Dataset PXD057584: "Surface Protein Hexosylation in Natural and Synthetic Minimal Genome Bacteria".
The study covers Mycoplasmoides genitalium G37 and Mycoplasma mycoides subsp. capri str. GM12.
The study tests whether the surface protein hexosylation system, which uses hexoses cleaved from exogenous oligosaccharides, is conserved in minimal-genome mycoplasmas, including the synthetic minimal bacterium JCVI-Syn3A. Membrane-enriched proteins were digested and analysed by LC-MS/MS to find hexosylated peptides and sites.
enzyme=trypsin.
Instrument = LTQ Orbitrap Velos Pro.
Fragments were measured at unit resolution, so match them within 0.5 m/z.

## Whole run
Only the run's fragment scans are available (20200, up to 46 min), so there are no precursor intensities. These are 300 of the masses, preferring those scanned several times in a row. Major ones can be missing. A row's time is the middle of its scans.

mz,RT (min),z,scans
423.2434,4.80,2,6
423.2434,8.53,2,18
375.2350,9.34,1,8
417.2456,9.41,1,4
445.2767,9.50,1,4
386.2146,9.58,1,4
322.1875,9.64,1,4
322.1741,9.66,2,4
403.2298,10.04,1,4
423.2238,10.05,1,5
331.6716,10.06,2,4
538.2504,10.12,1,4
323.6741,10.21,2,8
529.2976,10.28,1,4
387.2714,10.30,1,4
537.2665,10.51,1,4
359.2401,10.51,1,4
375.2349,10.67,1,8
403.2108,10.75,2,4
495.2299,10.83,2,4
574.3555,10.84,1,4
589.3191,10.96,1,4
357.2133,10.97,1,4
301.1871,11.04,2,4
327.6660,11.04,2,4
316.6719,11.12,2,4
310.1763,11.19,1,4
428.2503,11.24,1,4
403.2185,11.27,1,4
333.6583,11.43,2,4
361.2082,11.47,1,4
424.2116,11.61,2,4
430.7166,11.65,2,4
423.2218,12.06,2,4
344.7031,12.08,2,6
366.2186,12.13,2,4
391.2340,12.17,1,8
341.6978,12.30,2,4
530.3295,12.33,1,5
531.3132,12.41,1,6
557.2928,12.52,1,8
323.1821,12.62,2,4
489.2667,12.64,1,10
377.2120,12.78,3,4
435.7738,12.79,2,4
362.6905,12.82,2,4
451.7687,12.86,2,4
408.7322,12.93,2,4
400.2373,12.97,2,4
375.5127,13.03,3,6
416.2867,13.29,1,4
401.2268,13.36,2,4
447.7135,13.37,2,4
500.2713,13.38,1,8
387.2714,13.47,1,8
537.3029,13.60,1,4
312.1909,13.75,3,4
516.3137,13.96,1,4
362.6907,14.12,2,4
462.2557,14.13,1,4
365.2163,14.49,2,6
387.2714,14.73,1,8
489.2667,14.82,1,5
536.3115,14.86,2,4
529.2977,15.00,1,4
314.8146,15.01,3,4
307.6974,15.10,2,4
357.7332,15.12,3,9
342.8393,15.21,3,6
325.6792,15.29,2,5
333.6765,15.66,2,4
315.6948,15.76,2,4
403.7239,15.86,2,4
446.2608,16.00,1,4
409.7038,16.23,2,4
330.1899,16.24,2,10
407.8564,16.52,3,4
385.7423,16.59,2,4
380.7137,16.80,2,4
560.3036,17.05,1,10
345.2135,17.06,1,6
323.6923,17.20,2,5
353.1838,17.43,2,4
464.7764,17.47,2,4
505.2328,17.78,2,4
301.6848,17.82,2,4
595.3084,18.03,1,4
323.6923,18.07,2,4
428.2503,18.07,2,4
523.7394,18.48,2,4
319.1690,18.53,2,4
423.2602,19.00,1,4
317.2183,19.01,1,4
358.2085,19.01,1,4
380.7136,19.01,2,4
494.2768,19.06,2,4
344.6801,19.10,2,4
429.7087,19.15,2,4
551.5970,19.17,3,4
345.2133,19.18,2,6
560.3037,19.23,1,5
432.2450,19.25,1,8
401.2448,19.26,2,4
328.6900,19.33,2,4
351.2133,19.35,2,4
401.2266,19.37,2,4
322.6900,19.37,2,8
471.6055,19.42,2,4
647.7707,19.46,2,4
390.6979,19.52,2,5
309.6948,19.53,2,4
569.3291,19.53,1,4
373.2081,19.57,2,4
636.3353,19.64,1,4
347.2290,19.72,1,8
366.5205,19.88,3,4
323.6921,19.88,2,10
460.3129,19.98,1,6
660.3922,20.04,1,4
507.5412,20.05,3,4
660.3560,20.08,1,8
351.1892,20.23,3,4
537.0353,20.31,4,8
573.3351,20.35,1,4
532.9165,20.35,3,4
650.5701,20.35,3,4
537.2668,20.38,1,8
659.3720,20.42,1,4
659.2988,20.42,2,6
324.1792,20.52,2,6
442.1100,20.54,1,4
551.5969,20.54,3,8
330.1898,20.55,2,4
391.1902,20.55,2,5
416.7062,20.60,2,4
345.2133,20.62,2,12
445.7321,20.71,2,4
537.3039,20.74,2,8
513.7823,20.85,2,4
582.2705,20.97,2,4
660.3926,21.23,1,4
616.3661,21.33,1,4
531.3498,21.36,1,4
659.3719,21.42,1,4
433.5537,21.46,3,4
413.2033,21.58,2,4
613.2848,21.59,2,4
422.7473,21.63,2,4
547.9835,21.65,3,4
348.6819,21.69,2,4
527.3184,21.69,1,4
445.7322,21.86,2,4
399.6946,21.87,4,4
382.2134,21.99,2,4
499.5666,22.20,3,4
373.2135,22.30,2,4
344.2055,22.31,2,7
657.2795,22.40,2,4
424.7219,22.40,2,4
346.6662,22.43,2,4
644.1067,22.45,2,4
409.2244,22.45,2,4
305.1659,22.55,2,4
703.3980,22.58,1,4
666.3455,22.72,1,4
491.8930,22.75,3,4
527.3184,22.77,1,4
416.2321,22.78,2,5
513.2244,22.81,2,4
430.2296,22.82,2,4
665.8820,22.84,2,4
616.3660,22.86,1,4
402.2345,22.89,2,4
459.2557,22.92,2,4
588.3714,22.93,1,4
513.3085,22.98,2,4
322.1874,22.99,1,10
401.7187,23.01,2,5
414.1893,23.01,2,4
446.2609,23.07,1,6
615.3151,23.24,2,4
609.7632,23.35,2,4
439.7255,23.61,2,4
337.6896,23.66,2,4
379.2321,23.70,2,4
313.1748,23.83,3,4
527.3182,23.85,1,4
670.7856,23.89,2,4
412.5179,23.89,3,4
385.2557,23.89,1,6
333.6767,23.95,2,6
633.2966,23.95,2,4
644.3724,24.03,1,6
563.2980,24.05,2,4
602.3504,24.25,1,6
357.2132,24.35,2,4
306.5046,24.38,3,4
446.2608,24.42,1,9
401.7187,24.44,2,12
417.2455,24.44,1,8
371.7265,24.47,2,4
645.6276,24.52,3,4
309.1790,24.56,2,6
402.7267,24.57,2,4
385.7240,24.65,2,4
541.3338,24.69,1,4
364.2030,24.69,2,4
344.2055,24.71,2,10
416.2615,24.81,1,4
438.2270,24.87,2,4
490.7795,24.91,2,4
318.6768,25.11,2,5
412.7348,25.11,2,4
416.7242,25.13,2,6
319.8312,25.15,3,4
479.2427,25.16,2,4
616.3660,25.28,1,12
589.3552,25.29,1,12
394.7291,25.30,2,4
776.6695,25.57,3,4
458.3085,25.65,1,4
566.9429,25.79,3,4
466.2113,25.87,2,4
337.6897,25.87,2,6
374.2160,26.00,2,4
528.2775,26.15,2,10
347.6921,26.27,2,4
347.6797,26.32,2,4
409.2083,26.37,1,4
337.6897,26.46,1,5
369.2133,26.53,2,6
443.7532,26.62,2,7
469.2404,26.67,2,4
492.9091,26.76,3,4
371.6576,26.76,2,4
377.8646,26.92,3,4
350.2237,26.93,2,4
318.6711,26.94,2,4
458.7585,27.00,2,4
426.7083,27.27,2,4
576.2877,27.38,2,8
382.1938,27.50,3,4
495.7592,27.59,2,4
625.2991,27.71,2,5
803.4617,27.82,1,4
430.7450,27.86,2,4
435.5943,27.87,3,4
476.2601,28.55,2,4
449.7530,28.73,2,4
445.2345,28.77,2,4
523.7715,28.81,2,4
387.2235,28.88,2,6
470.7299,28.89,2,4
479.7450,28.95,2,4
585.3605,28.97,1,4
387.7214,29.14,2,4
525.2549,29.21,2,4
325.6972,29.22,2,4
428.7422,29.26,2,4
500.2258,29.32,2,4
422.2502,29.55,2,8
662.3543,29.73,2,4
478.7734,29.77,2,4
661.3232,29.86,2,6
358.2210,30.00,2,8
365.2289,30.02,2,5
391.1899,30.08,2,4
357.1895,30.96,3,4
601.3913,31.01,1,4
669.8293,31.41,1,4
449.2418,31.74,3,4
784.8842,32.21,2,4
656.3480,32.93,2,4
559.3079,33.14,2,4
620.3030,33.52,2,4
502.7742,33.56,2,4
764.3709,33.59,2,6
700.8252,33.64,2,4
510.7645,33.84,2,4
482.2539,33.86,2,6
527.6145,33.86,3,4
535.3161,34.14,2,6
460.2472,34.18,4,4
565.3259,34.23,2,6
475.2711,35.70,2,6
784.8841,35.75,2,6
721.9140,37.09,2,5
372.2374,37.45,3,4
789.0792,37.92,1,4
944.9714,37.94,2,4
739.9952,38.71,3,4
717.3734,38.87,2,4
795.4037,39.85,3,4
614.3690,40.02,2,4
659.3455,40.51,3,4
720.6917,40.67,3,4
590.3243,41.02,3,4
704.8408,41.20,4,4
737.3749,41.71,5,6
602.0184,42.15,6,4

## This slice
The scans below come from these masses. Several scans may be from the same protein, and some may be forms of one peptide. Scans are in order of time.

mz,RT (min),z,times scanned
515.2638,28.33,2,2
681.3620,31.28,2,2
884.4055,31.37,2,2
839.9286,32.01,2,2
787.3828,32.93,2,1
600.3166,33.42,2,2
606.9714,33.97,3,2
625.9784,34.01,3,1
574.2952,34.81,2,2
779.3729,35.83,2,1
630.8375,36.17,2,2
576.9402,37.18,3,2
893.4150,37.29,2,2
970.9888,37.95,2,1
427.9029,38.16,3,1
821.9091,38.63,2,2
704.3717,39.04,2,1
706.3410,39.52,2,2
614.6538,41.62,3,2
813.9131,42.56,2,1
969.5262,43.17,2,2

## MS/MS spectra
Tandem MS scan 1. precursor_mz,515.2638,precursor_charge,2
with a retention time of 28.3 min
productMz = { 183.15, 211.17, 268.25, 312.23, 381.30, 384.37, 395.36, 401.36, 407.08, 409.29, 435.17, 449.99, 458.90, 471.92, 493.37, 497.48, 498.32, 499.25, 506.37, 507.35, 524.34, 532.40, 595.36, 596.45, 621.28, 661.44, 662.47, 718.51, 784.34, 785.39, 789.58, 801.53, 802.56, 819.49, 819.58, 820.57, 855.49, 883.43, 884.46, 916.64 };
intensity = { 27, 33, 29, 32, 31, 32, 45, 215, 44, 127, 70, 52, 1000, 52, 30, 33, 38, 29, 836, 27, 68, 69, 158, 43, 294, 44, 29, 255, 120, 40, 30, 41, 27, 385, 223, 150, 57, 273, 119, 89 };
Fragment assignments: 532.40 is y4; 661.44 is y5 +E; 718.51 is y6 +G; 819.49 is y7 +T; 916.64 is y8 +P; 458.90 is y8^2+; 211.17 is b2 +LP; 312.23 is b3 +T; 498.32 is b5 +GE; 855.49 is b8 +EVE; 801.53 is y7-H2O; 401.36 is y7-H2O^2+; 506.37 is precursor-H2O^2+
Possible peptides:
1. LPTGEEVER (prob. 99%)
Source protein: Elongation factor G (fusA, Q6MU82, Mycoplasma mycoides)

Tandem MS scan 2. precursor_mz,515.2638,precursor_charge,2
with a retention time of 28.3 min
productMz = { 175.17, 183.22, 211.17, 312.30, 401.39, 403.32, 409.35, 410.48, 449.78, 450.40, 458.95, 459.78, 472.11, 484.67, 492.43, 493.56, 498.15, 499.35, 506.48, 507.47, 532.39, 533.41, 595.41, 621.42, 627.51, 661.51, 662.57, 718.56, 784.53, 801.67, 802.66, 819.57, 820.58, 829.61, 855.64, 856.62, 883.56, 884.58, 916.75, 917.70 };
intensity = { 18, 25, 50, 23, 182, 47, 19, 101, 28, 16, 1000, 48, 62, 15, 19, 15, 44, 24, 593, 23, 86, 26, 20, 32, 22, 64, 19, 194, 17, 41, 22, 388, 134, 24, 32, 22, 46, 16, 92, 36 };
The same precursor as scan 1 and at about the same time. Shared peaks include scan 1's b3, b8, y4, y5, y6, y7, y8 and y8^2+.
Fragment assignments: 403.32 is y3 +VER; 532.39 is y4 +E; 661.51 is y5 +E; 718.56 is y6 +G; 819.57 is y7 +T; 410.48 is y7^2+; 916.75 is y8 +P; 458.95 is y8^2+; 211.17 is b2 +LP; 312.30 is b3 +T; 627.51 is b6 +GEE; 855.64 is b8 +VE; 801.67 is y7-H2O; 401.39 is y7-H2O^2+; 183.22 is a2; 506.48 is precursor-H2O^2+; 533.41 is y4 isotope; 662.57 is y5 isotope; 820.58 is y7 isotope; 856.62 is b8 isotope; 917.70 is y8 isotope
Possible peptides:
1. LPTGEEVER (prob. 99%)
Source protein: Elongation factor G (fusA, Q6MU82, Mycoplasma mycoides)

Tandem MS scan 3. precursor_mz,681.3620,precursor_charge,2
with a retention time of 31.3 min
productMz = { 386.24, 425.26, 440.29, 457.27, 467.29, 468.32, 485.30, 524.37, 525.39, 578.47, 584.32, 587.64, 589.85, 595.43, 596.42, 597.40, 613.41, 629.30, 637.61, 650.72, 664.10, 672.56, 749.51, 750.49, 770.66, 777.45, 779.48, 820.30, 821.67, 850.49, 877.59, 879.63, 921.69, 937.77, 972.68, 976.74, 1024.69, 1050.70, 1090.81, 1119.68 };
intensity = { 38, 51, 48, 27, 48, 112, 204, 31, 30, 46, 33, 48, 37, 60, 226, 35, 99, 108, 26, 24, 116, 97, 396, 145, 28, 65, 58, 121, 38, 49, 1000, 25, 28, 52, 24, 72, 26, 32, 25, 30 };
Fragment assignments: 425.26 is y3 +SYR; 749.51 is y6 +PQV; 877.59 is y8 +GA; 976.74 is y9 +V; 386.24 is b4; 485.30 is b5 +V; 613.41 is b7 +GA; 1024.69 is b11; 467.29 is b5-H2O; 468.32 is b5-NH3; 595.43 is b7-H2O; 457.27 is a5; 596.42 is b7-NH3 or y11^2+; 672.56 is precursor-H2O^2+; 750.49 is y6 isotope
Possible peptides:
1. VATNVGAPQVSYR (prob. 99%)
Source protein: Elongation factor G (fusA, Q6MU82, Mycoplasma mycoides)

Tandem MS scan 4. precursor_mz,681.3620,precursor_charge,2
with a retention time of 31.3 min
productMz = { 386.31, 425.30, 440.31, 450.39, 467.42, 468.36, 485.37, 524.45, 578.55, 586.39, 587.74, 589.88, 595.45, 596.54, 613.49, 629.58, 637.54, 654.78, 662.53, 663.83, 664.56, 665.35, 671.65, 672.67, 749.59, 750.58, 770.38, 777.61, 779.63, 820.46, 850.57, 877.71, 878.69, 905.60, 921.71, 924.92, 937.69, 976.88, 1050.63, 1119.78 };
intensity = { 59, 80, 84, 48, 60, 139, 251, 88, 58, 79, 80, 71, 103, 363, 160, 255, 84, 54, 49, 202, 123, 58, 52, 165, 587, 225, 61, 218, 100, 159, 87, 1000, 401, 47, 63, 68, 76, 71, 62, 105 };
Same precursor as scan 3 and at about the same time. The peaks in common include scan 3's b4, b5, b7, y3, y6 and y8.
Fragment assignments: 425.30 is y3 +SYR; 524.45 is y4 +V; 749.59 is y6 +PQ; 820.46 is y7 +A; 877.71 is y8 +G; 596.54 is y11^2+ +TNV; 386.31 is b4; 485.37 is b5 +V; 613.49 is b7 +GA; 937.69 is b10 +PQV; 467.42 is b5-H2O; 468.36 is b5-NH3; 595.45 is b7-H2O; 672.67 is precursor-H2O^2+; 750.58 is y6 isotope; 878.69 is y8 isotope
Possible peptides:
1. VATNVGAPQVSYR (prob. 99%)
Source protein: Elongation factor G (fusA, Q6MU82, Mycoplasma mycoides)

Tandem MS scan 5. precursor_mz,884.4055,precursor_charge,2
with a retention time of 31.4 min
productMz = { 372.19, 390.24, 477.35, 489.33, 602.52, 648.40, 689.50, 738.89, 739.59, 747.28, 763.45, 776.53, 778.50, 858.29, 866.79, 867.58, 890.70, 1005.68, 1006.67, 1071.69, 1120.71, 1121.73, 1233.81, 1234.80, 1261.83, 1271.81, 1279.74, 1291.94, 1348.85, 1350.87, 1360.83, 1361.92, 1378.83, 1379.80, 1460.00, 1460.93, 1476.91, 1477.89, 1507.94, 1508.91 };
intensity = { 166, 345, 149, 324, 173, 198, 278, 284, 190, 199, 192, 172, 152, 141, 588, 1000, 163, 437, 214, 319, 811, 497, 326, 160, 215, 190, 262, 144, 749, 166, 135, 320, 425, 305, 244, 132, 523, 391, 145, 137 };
Fragment assignments: 390.24 is y3 +EKN; 489.33 is y4 +V; 602.52 is y5 +L; 689.50 is y6 +S; 776.53 is y7 +S; 890.70 is y8 +N; 1005.68 is y9 +D; 1120.71 is y10 +D; 1233.81 is y11 +L; 1348.85 is y12 +D; 1476.91 is y13 +Q; 738.89 is y13^2+; 648.40 is b5; 763.45 is b6 +D; 1279.74 is b11; 1378.83 is b12 +V; 1507.94 is b13 +E; 1261.83 is b11-H2O; 1360.83 is b12-H2O; 1006.67 is y9 isotope; 1121.73 is y10 isotope; 1234.80 is y11 isotope; 1379.80 is b12 isotope; 1477.89 is y13 isotope; 1508.91 is b13 isotope
Possible peptides:
1. YQQDLDDNSSLVEKN (prob. 99%)
Source protein: Uncharacterized protein (TS59_0589, A0AAE2JTM4, Mycoplasma mycoides)

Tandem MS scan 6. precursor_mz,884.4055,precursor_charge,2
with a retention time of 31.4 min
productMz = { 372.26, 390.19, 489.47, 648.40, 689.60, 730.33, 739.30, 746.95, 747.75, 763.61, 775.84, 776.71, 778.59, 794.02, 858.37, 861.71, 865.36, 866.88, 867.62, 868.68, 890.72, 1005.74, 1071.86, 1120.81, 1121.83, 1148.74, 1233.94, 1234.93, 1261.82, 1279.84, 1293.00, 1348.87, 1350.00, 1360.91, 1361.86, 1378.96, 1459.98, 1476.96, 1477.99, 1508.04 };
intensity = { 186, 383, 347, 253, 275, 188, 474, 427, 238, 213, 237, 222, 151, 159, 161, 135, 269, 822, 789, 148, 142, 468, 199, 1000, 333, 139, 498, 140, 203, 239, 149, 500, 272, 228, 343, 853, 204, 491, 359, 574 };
The same precursor as scan 5 and at about the same time. Shared peaks include that scan's y7, y8, y9, y10, y11, y12, y13 and y13^2+.
Fragment assignments: 489.47 is y4; 689.60 is y6 +SL; 776.71 is y7 +S; 890.72 is y8 +N; 1005.74 is y9 +D; 1120.81 is y10 +D; 1233.94 is y11 +L; 1348.87 is y12 +D; 1476.96 is y13 +Q; 739.30 is y13^2+; 763.61 is b6; 1279.84 is b11; 1378.96 is b12 +V; 1508.04 is b13 +E; 1459.98 is y13-NH3; 730.33 is y13-H2O^2+; 1148.74 is b10-H2O; 1261.82 is b11-H2O; 1360.91 is b12-H2O; 1361.86 is b12-NH3; 1121.83 is y10 isotope; 1234.93 is y11 isotope; 1350.00 is y12 isotope; 1477.99 is y13 isotope
Possible peptides:
1. YQQDLDDNSSLVEKN (prob. 99%)
Source protein: Uncharacterized protein (TS59_0589, A0AAE2JTM4, Mycoplasma mycoides)

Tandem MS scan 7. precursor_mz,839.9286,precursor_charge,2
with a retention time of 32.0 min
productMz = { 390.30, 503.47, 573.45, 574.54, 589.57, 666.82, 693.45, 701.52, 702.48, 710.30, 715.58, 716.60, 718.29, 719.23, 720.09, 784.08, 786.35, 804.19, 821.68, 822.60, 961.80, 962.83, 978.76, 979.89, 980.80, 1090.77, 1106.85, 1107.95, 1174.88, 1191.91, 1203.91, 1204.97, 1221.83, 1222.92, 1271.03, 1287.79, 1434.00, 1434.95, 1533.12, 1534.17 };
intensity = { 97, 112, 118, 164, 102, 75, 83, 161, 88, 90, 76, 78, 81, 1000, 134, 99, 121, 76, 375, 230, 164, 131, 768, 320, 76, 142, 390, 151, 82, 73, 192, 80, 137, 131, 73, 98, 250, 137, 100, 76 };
Fragment assignments: 589.57 is y5; 978.76 is y8 +PYE; 1106.85 is y9 +K; 1221.83 is y10 +D; 719.23 is y12^2+ +SQ; 573.45 is b5; 701.52 is b6 +K; 1090.77 is b9 +PYE; 1203.91 is b10 +I; 1434.00 is b12 +TE; 1533.12 is b13 +V; 666.82 is y11-H2O^2+; 710.30 is y12-H2O^2+; 1287.79 is b11-NH3; 961.80 is b8 or y8-NH3; 702.48 is b6 isotope; 979.89 is y8 isotope; 1107.95 is y9 isotope; 1204.97 is b10 isotope; 1222.92 is y10 isotope; 1434.95 is b12 isotope; 1534.17 is b13 isotope
Possible peptides:
1. LESQDKPYEITEVK (prob. 99%)
Source protein: Uncharacterized protein (TS59_0589, A0AAE2JTM4, Mycoplasma mycoides)

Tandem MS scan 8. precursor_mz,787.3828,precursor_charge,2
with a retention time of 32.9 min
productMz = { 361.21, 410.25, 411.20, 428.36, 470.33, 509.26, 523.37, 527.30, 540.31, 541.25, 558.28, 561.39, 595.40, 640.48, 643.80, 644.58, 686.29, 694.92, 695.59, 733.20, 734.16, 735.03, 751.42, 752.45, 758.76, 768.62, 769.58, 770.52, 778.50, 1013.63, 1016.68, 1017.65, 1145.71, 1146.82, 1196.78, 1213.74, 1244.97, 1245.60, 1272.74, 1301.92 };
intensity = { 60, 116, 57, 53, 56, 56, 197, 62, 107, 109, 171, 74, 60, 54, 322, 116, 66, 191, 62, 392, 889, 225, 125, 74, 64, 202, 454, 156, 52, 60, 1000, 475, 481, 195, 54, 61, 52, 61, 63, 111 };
Fragment assignments: 361.21 is y2 +WR; 561.39 is y4 +TV; 1016.68 is y8; 1145.71 is y9 +E; 1301.92 is y11 +GV; 694.92 is y12^2+ +S; 558.28 is b6; 1013.63 is b10; 1213.74 is b12 +TV; 540.31 is b6-H2O; 541.25 is b6-NH3; 1196.78 is b12-NH3; 778.50 is precursor-H2O^2+; 1017.65 is y8 isotope; 1146.82 is y9 isotope
Possible peptides:
1. GQSGVEPQTETVWR (prob. 99%)
Source protein: Elongation factor G (fusA, Q6MU82, Mycoplasma mycoides)

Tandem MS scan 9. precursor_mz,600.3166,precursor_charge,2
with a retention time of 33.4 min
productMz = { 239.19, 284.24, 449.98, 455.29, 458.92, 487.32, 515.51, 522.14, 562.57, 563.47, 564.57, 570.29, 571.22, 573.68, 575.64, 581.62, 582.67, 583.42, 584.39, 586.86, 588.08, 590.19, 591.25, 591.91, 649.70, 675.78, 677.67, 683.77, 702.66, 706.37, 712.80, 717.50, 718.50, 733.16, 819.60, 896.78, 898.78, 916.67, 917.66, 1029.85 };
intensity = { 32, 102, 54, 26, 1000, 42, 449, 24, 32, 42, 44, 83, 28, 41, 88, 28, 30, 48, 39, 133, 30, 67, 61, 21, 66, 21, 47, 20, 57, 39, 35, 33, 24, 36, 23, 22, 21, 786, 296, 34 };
Relative to scan 1, the neutral mass is about 170.11 Da heavier. Shared peaks include that scan's y7, y8 and y8^2+.
Fragment assignments: 819.60 is y7; 916.67 is y8 +P; 458.92 is y8^2+; 1029.85 is y9 +L; 515.51 is y9^2+; 284.24 is b3 +GIL; 896.78 is b9; 917.66 is y8 isotope
Possible peptides:
1. GILPTGEEVER (prob. 95%)
Source protein: Elongation factor G (fusA, Q6MU82, Mycoplasma mycoides)

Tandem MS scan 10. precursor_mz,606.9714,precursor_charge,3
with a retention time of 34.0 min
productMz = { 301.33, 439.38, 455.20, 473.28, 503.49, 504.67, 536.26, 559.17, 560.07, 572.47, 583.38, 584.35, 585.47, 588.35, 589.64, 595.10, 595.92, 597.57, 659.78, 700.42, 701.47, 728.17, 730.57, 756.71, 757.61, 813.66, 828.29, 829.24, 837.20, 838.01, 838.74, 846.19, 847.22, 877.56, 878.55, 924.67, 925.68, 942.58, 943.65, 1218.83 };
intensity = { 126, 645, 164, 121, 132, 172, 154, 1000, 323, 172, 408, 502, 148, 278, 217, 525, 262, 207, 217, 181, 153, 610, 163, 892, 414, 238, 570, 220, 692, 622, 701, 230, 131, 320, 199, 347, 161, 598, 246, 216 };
Fragment assignments: 730.57 is y6; 877.56 is y7 +F; 659.78 is y11^2+; 728.17 is y12^2+ +H; 756.71 is y13^2+ +G; 559.17 is y14^3+ +Y; 588.35 is y15^3+ +S; 700.42 is b7; 813.66 is b8 +I; 942.58 is b9 +E; 837.20 is b15^2+; 583.38 is b6-H2O; 924.67 is b9-H2O; 828.29 is b15-H2O^2+; 301.33 is b6^2+ or y5^2+; 1218.83 is y10 or b11; 878.55 is y7 isotope; 925.68 is b9-H2O isotope; 943.65 is b9 isotope
Possible peptides:
1. GSYGHVVIEFEPNKDK (prob. 99%)
Source protein: Elongation factor G (fusA, Q6MU82, Mycoplasma mycoides)

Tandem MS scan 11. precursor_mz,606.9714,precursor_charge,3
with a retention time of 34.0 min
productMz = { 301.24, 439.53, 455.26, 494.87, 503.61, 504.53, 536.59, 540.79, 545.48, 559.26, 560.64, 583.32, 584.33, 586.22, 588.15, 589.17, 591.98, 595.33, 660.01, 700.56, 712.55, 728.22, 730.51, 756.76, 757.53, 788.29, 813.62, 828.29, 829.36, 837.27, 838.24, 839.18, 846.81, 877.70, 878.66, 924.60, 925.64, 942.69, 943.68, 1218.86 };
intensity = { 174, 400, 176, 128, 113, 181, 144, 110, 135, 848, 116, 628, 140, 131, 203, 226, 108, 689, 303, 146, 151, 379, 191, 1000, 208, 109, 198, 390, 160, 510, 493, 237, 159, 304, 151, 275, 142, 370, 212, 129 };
Same precursor as scan 10 and at about the same time. Shared peaks include that scan's b9, b15^2+, y6, y7, y12^2+, y13^2+, y14^3+ and y15^3+.
Fragment assignments: 504.53 is y4; 730.51 is y6 +EP; 877.70 is y7 +F; 439.53 is y7^2+; 560.64 is y9^2+ +IE; 728.22 is y12^2+ +HVV; 756.76 is y13^2+ +G; 559.26 is y14^3+ +Y; 588.15 is y15^3+ +S; 700.56 is b7; 813.62 is b8 +I; 942.69 is b9 +E; 545.48 is b10^2+ +F; 837.27 is b15^2+; 712.55 is y6-H2O; 924.60 is b9-H2O; 536.59 is b10-H2O^2+; 828.29 is b15-H2O^2+; 301.24 is b6^2+ or y5^2+; 1218.86 is y10 or b11; 878.66 is y7 isotope; 925.64 is b9-H2O isotope; 943.68 is b9 isotope
Possible peptides:
1. GSYGHVVIEFEPNKDK (prob. 99%)
Source protein: Elongation factor G (fusA, Q6MU82, Mycoplasma mycoides)

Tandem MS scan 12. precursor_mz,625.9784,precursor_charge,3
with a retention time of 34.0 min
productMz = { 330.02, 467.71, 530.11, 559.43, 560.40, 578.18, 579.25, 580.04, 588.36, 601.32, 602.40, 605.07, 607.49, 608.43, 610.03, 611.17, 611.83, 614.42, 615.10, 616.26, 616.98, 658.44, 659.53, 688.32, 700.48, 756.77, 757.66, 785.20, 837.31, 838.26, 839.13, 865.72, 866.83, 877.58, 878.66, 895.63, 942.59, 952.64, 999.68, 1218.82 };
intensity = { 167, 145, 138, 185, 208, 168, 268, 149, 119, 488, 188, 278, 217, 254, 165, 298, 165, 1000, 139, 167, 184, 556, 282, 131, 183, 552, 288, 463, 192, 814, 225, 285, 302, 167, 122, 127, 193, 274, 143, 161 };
Compared with scan 10, this peptide measures about 57.02 Da heavier. Recurring here: that scan's y7, y13^2+ and y15^3+. Moved by the same mass, divided by the ion's charge: that scan's b9 to 999.68, b15^2+ to 865.72.
Fragment assignments: 601.32 is y5; 877.58 is y7 +FE; 560.40 is y9^2+ +IE; 1218.82 is y10 +V; 610.03 is y10^2+; 756.77 is y13^2+ +GHV; 838.26 is y14^2+ +Y; 588.36 is y15^3+ +S; 559.43 is b5; 658.44 is b6 +V; 330.02 is b6^2+; 999.68 is b9 +VIE; 865.72 is b15^2+; 602.40 is y5 isotope
Possible peptides:
1. (cam)-GSYGHVVIEFEPNKDK (prob. 50%)
2. GSYGH(cam)VVIEFEPNKDK (prob. 10%)
Positional isomers that this scan does not fully resolve.
Source protein: Elongation factor G (fusA, Q6MU82, Mycoplasma mycoides), if the peptide is right

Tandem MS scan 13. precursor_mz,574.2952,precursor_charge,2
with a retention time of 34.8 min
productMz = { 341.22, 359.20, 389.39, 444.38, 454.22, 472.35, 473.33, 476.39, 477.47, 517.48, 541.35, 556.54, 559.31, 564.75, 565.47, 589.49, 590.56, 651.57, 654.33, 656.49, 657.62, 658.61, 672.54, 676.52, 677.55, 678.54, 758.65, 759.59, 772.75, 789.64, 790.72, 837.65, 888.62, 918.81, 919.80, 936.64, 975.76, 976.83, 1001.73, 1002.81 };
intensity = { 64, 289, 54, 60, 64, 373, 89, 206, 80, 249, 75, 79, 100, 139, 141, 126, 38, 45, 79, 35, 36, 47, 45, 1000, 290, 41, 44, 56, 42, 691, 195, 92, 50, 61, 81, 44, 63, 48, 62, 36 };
Fragment assignments: 389.39 is y3 +ELK; 476.39 is y4 +S; 589.49 is y5 +I; 676.52 is y6 +S; 789.64 is y7 +I; 975.76 is y9 +GE; 359.20 is b4; 472.35 is b5 +I; 559.31 is b6 +S; 672.54 is b7 +I; 759.59 is b8 +S; 888.62 is b9 +E; 1001.73 is b10 +L; 341.22 is b4-H2O; 454.22 is b5-H2O; 541.35 is b6-H2O; 444.38 is a5; 565.47 is precursor-H2O^2+; 473.33 is b5 isotope; 477.47 is y4 isotope; 590.56 is y5 isotope; 677.55 is y6 isotope; 790.72 is y7 isotope; 976.83 is y9 isotope; 1002.81 is b10 isotope
Possible peptides:
1. DGGEISISELK (prob. 99%)
Source protein: Elongation factor G (fusA, Q6MU82, Mycoplasma mycoides)

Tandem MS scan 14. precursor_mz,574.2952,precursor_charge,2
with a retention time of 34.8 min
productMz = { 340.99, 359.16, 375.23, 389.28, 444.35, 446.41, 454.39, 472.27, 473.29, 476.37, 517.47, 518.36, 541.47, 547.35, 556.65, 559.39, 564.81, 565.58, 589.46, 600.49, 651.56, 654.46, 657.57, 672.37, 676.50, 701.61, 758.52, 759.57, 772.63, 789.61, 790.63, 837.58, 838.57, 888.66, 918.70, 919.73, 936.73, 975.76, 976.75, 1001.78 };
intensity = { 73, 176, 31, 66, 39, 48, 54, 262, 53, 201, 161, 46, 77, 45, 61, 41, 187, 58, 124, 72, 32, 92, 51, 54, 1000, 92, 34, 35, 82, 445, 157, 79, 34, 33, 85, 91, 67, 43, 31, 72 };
Same precursor as scan 13 and at about the same time. Shared peaks include scan 13's b7, b8, y3, y4, y5, y6, y7 and y9.
Fragment assignments: 389.28 is y3 +ELK; 476.37 is y4 +S; 589.46 is y5 +I; 676.50 is y6 +S; 789.61 is y7 +I; 918.70 is y8 +E; 975.76 is y9 +G; 359.16 is b4; 472.27 is b5 +I; 559.39 is b6 +S; 672.37 is b7 +I; 759.57 is b8 +S; 772.63 is y7-NH3; 454.39 is b5-H2O; 541.47 is b6-H2O; 654.46 is b7-H2O; 444.35 is a5; 473.29 is b5 isotope; 790.63 is y7 isotope; 976.75 is y9 isotope
Possible peptides:
1. DGGEISISELK (prob. 99%)
Source protein: Elongation factor G (fusA, Q6MU82, Mycoplasma mycoides)

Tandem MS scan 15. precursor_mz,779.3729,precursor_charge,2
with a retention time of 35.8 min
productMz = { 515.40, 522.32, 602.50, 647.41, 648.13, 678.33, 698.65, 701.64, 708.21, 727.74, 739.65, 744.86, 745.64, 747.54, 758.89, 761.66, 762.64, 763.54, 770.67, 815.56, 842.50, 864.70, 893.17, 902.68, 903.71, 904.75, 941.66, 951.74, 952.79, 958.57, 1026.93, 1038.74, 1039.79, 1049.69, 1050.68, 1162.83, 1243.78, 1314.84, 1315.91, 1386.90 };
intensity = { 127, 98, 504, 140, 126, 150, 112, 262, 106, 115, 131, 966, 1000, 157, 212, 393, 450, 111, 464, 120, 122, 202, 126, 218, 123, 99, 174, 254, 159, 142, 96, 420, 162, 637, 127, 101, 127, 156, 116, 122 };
Fragment assignments: 515.40 is y5; 678.33 is y6 +Y; 815.56 is y7 +H; 902.68 is y8 +S; 1049.69 is y9 +F; 1162.83 is y10 +I; 647.41 is y11^2+ +M; 1243.78 is b10; 1314.84 is b11 +A; 770.67 is precursor-H2O^2+; 903.71 is y8 isotope; 1050.68 is y9 isotope; 1315.91 is b11 isotope
Possible peptides:
1. YTMIFSHYAEAPK (prob. 99%)
Source protein: Elongation factor G (fusA, Q6MU82, Mycoplasma mycoides)

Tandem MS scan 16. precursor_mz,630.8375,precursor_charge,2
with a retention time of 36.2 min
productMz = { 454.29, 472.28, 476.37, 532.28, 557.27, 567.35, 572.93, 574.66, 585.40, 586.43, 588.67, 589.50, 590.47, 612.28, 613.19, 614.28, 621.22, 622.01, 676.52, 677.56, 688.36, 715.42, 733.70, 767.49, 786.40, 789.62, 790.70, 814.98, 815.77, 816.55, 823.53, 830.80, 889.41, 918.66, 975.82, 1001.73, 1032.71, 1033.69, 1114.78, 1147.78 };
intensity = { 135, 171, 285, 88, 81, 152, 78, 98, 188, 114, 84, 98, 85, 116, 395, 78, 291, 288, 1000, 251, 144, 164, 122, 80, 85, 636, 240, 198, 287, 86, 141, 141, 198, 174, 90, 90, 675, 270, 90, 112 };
Against scan 13, the neutral mass is about 113.08 Da heavier. Recurring here: that scan's y4, y5, y6 and y7. Moved by the same mass: scan 13's b4 to 472.28 (b5 here), b5 to 585.40 (b6 here), b9 to 1001.73 (b10 here), b10 to 1114.78 (b11 here).
Fragment assignments: 476.37 is y4; 589.50 is y5 +I; 676.52 is y6 +S; 789.62 is y7 +I; 918.66 is y8 +E; 1032.71 is y10 +GG; 1147.78 is y11 +D; 574.66 is y11^2+; 472.28 is b5; 585.40 is b6 +I; 1001.73 is b10; 1114.78 is b11 +L; 454.29 is b5-H2O; 567.35 is b6-H2O; 767.49 is b8-H2O; 677.56 is y6 isotope; 790.70 is y7 isotope; 1033.69 is y10 isotope
Possible peptides:
1. LDGGEISISELK (prob. 99%)
Source protein: Elongation factor G (fusA, Q6MU82, Mycoplasma mycoides)

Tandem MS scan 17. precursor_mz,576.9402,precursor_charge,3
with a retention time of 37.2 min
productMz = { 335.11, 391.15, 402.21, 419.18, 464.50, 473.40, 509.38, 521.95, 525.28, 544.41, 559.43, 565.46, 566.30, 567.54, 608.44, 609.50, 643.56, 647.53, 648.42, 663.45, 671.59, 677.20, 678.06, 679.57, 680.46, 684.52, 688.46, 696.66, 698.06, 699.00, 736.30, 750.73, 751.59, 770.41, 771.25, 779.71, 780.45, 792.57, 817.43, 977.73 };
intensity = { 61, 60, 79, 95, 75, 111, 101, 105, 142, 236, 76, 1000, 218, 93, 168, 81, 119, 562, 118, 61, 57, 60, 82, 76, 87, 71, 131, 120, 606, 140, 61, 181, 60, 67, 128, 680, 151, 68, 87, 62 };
Fragment assignments: 525.28 is y9^2+; 647.53 is y11^2+ +MI; 698.06 is y12^2+ +T; 779.71 is y13^2+ +Y; 335.11 is b3 +GNY; 680.46 is b6 +TMI; 643.56 is b11^2+; 419.18 is b4-NH3; 663.45 is b6-NH3
Possible peptides:
1. GNYTMIFSHYAEAPK (prob. 75%)
Source protein: Elongation factor G (fusA, Q6MU82, Mycoplasma mycoides), if the peptide is right

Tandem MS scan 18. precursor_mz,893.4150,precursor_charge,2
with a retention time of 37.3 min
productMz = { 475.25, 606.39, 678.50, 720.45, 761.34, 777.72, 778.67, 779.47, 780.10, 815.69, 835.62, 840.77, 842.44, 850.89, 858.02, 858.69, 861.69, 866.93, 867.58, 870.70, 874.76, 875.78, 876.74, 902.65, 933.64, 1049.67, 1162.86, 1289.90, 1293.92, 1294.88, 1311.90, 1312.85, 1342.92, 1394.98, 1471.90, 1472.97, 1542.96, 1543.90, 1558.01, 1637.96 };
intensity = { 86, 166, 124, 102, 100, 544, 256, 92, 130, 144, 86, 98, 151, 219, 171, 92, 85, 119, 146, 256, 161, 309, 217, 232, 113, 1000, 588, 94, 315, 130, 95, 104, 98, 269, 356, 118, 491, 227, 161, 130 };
Relative to scan 15, this peptide measures about 228.08 Da heavier. Recurring here: that scan's y6, y7, y8, y9 and y10. Shifted by that mass: scan 15's b10 to 1471.90 (b12 here), b11 to 1542.96 (b13 here).
Fragment assignments: 678.50 is y6; 815.69 is y7 +H; 902.65 is y8 +S; 1049.67 is y9 +F; 1162.86 is y10 +I; 1293.92 is y11 +M; 1394.98 is y12 +T; 1558.01 is y13 +Y; 1342.92 is b11; 1471.90 is b12 +E; 1542.96 is b13 +A; 606.39 is b5-H2O; 720.45 is b6-NH3; 867.58 is b7-NH3; 1294.88 is y11 isotope; 1472.97 is b12 isotope; 1543.90 is b13 isotope
Possible peptides:
1. (cam)-GNYTMIFSHYAEAPK (prob. 50%)
Source protein: Elongation factor G (fusA, Q6MU82, Mycoplasma mycoides), if the peptide is right

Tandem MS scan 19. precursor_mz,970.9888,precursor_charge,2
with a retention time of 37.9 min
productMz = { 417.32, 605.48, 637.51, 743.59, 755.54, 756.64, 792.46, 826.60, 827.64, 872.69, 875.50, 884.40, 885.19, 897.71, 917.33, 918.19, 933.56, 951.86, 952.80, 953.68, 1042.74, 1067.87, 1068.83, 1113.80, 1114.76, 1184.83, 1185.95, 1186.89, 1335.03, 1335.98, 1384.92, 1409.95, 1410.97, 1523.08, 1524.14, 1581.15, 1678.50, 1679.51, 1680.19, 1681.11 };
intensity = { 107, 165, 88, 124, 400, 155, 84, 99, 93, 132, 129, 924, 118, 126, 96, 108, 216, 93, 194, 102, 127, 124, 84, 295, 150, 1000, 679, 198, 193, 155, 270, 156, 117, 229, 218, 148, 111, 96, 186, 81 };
Fragment assignments: 1384.92 is y12; 743.59 is y13^2+ +T; 605.48 is b11^2+; 1409.95 is b13 +TV; 884.40 is b16^2+ +EVE; 637.51 is b6-NH3; 1410.97 is b13 isotope
Possible peptides:
1. NIIDTPGHVDFTVEVER (prob. 30%)
Source protein: Elongation factor G (fusA, Q6MU82, Mycoplasma mycoides), if the peptide is right

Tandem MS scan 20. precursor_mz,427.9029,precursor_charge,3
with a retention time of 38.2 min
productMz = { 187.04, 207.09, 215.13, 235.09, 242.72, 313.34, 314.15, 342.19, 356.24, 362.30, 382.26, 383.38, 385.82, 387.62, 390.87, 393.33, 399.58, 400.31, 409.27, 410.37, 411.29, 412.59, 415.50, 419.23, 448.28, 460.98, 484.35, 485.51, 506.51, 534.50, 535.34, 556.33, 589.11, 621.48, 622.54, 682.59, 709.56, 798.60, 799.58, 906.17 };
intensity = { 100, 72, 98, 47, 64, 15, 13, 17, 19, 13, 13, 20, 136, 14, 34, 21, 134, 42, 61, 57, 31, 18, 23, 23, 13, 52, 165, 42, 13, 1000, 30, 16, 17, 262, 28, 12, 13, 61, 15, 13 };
Fragment assignments: 484.35 is y4; 242.72 is y4^2+; 460.98 is y8^2+; 534.50 is y9^2+ +F; 215.13 is b2 +DV; 419.23 is b4 +FG; 798.60 is b7 +HEI; 399.58 is b7^2+; 390.87 is b7-H2O^2+; 187.04 is a2; 485.51 is y4 isotope; 799.58 is b7 isotope
Possible peptides:
1. DVFGHEIPVLR (prob. 99%)
Source protein: Uncharacterized protein (TS59_0589, A0AAE2JTM4, Mycoplasma mycoides)

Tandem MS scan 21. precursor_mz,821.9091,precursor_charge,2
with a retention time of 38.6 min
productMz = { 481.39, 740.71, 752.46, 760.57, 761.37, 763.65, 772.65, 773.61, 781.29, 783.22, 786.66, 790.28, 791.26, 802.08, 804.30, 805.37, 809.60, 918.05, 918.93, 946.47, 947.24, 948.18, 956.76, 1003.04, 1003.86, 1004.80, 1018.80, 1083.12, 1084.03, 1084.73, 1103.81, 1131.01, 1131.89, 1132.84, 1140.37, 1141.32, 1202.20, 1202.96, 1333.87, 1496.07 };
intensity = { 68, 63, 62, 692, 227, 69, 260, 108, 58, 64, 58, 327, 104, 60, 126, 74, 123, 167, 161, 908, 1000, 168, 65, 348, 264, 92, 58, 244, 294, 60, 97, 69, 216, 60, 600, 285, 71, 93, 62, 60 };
Fragment assignments: 752.46 is y6; 809.60 is y7 +G; 1103.81 is y9 +M(ox)F; 772.65 is y13^2+
Possible peptides:
1. VPLTEM(ox)FGYATELR (prob. 80%)
Source protein: Elongation factor G (fusA, Q6MU82, Mycoplasma mycoides), if the peptide is right

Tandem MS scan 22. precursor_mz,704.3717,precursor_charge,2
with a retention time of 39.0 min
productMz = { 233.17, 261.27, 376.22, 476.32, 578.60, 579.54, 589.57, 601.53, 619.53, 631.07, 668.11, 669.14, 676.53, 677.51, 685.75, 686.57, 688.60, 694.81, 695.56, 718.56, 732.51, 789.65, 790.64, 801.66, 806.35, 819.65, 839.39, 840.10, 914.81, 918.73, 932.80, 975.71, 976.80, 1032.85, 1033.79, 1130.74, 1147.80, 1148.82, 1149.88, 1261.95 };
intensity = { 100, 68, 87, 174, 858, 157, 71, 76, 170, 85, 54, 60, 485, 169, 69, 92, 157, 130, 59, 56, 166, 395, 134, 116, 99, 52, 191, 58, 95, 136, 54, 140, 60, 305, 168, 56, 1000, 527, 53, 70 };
Compared with scan 16, the neutral mass is about 147.07 Da heavier. Shared peaks include that scan's y4, y5, y6, y7, y8, y10 and y11. Moved by the same mass: scan 16's b5 to 619.53 (b6 here), b6 to 732.51 (b7 here), b11 to 1261.95 (b12 here).
Fragment assignments: 476.32 is y4; 589.57 is y5 +I; 676.53 is y6 +S; 789.65 is y7 +I; 918.73 is y8 +E; 975.71 is y9 +G; 1032.85 is y10 +G; 1147.80 is y11 +D; 631.07 is y12^2+ +L; 261.27 is b2 +FL; 376.22 is b3 +D; 619.53 is b6 +GGE; 732.51 is b7 +I; 819.65 is b8 +S; 932.80 is b9 +I; 1261.95 is b12 +SEL; 601.53 is b6-H2O; 801.66 is b8-H2O; 914.81 is b9-H2O; 233.17 is a2; 695.56 is precursor-H2O^2+; 677.51 is y6 isotope; 790.64 is y7 isotope; 976.80 is y9 isotope; 1033.79 is y10 isotope; 1148.82 is y11 isotope
Possible peptides:
1. FLDGGEISISELK (prob. 99%)
Source protein: Elongation factor G (fusA, Q6MU82, Mycoplasma mycoides)

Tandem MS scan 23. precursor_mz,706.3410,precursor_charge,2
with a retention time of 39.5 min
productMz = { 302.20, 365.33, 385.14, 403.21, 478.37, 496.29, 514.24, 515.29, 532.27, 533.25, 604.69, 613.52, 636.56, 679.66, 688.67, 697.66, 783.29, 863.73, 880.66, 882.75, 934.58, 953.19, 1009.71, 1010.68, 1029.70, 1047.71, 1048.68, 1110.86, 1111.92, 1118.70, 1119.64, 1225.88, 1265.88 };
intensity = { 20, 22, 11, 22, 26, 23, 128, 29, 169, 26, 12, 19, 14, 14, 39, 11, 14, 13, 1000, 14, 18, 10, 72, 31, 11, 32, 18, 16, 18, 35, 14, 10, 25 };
Fragment assignments: 365.33 is y3 +AFK; 478.37 is y4 +L; 880.66 is y8; 1009.71 is y9 +E; 302.20 is b3 +ADD; 403.21 is b4 +T; 532.27 is b5 +E; 934.58 is b9; 1047.71 is b10 +L; 1118.70 is b11 +A; 1265.88 is b12 +F; 514.24 is b5-H2O; 515.29 is b5-H2O isotope; 533.25 is b5 isotope; 1010.68 is y9 isotope; 1048.68 is b10 isotope; 1119.64 is b11 isotope
Possible peptides:
1. ADDTEPFSALAFK (prob. 99%)
Source protein: Elongation factor G (fusA, Q6MU82, Mycoplasma mycoides)

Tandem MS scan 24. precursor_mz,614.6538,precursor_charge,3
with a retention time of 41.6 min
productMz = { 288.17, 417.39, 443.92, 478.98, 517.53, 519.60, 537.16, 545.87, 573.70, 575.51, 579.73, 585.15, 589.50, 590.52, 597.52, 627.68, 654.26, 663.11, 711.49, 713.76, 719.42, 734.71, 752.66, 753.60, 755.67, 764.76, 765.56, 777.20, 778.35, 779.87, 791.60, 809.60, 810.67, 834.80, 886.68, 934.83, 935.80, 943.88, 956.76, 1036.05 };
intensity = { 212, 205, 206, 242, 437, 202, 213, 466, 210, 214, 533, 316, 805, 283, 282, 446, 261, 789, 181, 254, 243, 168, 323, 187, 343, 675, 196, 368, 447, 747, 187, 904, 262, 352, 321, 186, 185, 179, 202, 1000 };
Fragment assignments: 417.39 is y3 +ELR; 589.50 is y5 +AT; 752.66 is y6 +Y; 809.60 is y7 +G; 956.76 is y8 +F; 478.98 is y8^2+; 764.76 is y13^2+; 755.67 is b7; 886.68 is b8 +M; 443.92 is b8^2+; 517.53 is b9^2+ +F; 545.87 is b10^2+ +G; 627.68 is b11^2+ +Y; 663.11 is b12^2+ +A; 713.76 is b13^2+ +T; 778.35 is b14^2+ +E; 834.80 is b15^2+ +L; 791.60 is y7-H2O; 537.16 is b10-H2O^2+; 590.52 is y5 isotope; 753.60 is y6 isotope; 810.67 is y7 isotope
Possible peptides:
1. SKVPLTEMFGYATELR (prob. 99%)
Source protein: Elongation factor G (fusA, Q6MU82, Mycoplasma mycoides)

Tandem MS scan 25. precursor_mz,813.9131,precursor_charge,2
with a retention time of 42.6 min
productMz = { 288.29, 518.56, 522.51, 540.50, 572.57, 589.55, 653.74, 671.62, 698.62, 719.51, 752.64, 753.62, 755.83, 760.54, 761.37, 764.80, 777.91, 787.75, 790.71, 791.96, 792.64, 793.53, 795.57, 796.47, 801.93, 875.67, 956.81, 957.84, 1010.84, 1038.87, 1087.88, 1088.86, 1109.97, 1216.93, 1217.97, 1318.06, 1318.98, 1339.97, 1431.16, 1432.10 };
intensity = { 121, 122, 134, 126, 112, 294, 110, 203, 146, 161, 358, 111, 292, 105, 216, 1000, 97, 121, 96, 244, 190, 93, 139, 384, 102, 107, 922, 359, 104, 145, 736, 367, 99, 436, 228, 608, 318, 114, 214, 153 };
Compared with scan 24, this peptide measures about 215.13 Da lighter. Shared peaks include that scan's y5, y6, y8 and y13^2+. Shifted by that mass: scan 24's b7 to 540.50 (b5 here), b8 to 671.62 (b6 here).
Fragment assignments: 288.29 is y2 +LR; 518.56 is y4 +TE; 589.55 is y5 +A; 752.64 is y6 +Y; 956.81 is y8 +FG; 1087.88 is y9 +M; 1216.93 is y10 +E; 1318.06 is y11 +T; 1431.16 is y12 +L; 764.80 is y13^2+ +P; 540.50 is b5; 671.62 is b6 +M; 875.67 is b8 +FG; 1038.87 is b9 +Y; 1109.97 is b10 +A; 1339.97 is b12 +TE; 572.57 is y5-NH3; 792.64 is y7-NH3; 755.83 is y13-H2O^2+; 522.51 is b5-H2O; 653.74 is b6-H2O; 790.71 is a7; 1010.84 is a9; 753.62 is y6 isotope; 793.53 is y7-NH3 isotope; 957.84 is y8 isotope; 1088.86 is y9 isotope; 1217.97 is y10 isotope; 1318.98 is y11 isotope; 1432.10 is y12 isotope
Possible peptides:
1. VPLTEMFGYATELR (prob. 99%)
Source protein: Elongation factor G (fusA, Q6MU82, Mycoplasma mycoides)

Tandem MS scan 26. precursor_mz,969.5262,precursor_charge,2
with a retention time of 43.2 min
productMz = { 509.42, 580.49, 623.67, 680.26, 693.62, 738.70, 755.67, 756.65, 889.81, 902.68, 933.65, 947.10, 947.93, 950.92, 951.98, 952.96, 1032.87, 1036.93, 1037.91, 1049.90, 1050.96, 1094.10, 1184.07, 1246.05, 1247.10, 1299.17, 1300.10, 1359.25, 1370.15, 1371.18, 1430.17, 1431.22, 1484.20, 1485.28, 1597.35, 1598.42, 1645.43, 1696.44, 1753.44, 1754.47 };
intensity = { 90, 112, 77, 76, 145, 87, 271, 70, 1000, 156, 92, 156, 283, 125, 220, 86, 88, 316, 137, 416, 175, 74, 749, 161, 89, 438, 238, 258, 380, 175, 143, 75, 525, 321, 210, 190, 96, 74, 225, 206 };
Fragment assignments: 509.42 is y5; 580.49 is y6 +A; 693.62 is y7 +L; 889.81 is y9 +PV; 1036.93 is y10 +F; 1184.07 is y11 +F; 1299.17 is y12 +D; 1370.15 is y13 +A; 1484.20 is y14 +N; 755.67 is b7; 902.68 is b8 +F; 1049.90 is b9 +F; 1246.05 is b11 +PV; 680.26 is b12^2+ +L; 1430.17 is b13 +A; 623.67 is b6-NH3; 738.70 is b7-NH3; 1032.87 is b9-NH3; 756.65 is b7 isotope; 1037.91 is y10 isotope; 1050.96 is b9 isotope; 1247.10 is b11 isotope; 1300.10 is y12 isotope; 1371.18 is y13 isotope; 1431.22 is b13 isotope; 1485.28 is y14 isotope
Possible peptides:
1. (cam)-KGVINADFFPVLAGSAFK (prob. 55%)
2. K(cam)GVINADFFPVLAGSAFK (prob. 5%)
Positional isomers that this scan does not fully resolve.
Source protein: Elongation factor G (fusA, Q6MU82, Mycoplasma mycoides), if the peptide is right

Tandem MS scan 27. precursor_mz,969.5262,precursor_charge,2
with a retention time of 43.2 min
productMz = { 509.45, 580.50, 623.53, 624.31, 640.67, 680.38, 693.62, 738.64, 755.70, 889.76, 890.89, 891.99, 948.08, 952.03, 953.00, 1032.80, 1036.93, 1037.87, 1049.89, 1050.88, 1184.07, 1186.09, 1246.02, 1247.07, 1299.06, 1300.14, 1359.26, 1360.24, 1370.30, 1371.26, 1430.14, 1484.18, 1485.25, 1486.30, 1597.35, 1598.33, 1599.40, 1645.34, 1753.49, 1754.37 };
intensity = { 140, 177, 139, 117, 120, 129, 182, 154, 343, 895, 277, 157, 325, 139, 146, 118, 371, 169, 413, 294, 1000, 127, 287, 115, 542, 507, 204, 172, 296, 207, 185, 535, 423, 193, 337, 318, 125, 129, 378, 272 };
Fragment assignments: 509.45 is y5; 580.50 is y6 +A; 693.62 is y7 +L; 889.76 is y9 +PV; 1036.93 is y10 +F; 1184.07 is y11 +F; 1299.06 is y12 +D; 1484.18 is y14 +NA; 640.67 is b6; 755.70 is b7 +D; 1049.89 is b9 +FF; 1246.02 is b11 +PV; 1430.14 is b13 +LA; 1645.34 is b16 +GSA; 623.53 is b6-NH3; 738.64 is b7-NH3; 1032.80 is b9-NH3; 890.89 is y9 isotope; 1037.87 is y10 isotope; 1050.88 is b9 isotope; 1247.07 is b11 isotope; 1300.14 is y12 isotope; 1485.25 is y14 isotope
Possible peptides:
1. (cam)-KGVINADFFPVLAGSAFK (prob. 55%)
2. K(cam)GVINADFFPVLAGSAFK (prob. 5%)
Positional isomers that this scan does not fully resolve.
Source protein: Elongation factor G (fusA, Q6MU82, Mycoplasma mycoides), if the peptide is right

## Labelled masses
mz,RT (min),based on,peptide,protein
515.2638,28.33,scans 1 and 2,LPTGEEVER,fusA
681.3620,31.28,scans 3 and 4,VATNVGAPQVSYR,fusA
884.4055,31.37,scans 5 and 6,YQQDLDDNSSLVEKN,Uncharacterized protein (A0AAE2JTM4)
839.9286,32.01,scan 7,LESQDKPYEITEVK,Uncharacterized protein (A0AAE2JTM4)
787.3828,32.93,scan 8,GQSGVEPQTETVWR,fusA
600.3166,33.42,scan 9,GILPTGEEVER,fusA
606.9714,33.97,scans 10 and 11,GSYGHVVIEFEPNKDK,fusA
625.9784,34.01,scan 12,(cam)-GSYGHVVIEFEPNKDK (uncertain),"fusA, if the peptide is right"
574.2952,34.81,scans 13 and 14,DGGEISISELK,fusA
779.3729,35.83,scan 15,YTMIFSHYAEAPK,fusA
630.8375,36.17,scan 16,LDGGEISISELK,fusA
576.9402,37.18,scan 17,GNYTMIFSHYAEAPK (uncertain),"fusA, if the peptide is right"
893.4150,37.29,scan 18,(cam)-GNYTMIFSHYAEAPK (uncertain),"fusA, if the peptide is right"
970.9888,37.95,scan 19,NIIDTPGHVDFTVEVER (only a guess),"fusA, if the peptide is right"
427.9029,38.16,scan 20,DVFGHEIPVLR,Uncharacterized protein (A0AAE2JTM4)
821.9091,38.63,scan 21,VPLTEM(ox)FGYATELR (uncertain),"fusA, if the peptide is right"
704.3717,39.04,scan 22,FLDGGEISISELK,fusA
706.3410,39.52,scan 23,ADDTEPFSALAFK,fusA
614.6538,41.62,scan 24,SKVPLTEMFGYATELR,fusA
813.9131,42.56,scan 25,VPLTEMFGYATELR,fusA
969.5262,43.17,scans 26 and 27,(cam)-KGVINADFFPVLAGSAFK (uncertain),"fusA, if the peptide is right"

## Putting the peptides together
- Scans 1, 2, 3, 4, 8, 9, 10, 11, 13, 14, 15, 16, 22, 23, 24 and 25: 12 peptides of Elongation factor G (fusA, Q6MU82, Mycoplasma mycoides). These scans cover residues 108-121, 229-241, 289-299, 301-313, 469-481, 502-517, 641-656 and 665-677 of its 689 residues. Scans 12, 17, 18, 19, 21, 26 and 27 may belong here too.
- Scans 5, 6, 7 and 20: 3 peptides of Uncharacterized protein (TS59_0589, A0AAE2JTM4, Mycoplasma mycoides). These scans cover residues 78-92 and 579-603 of its 608 residues.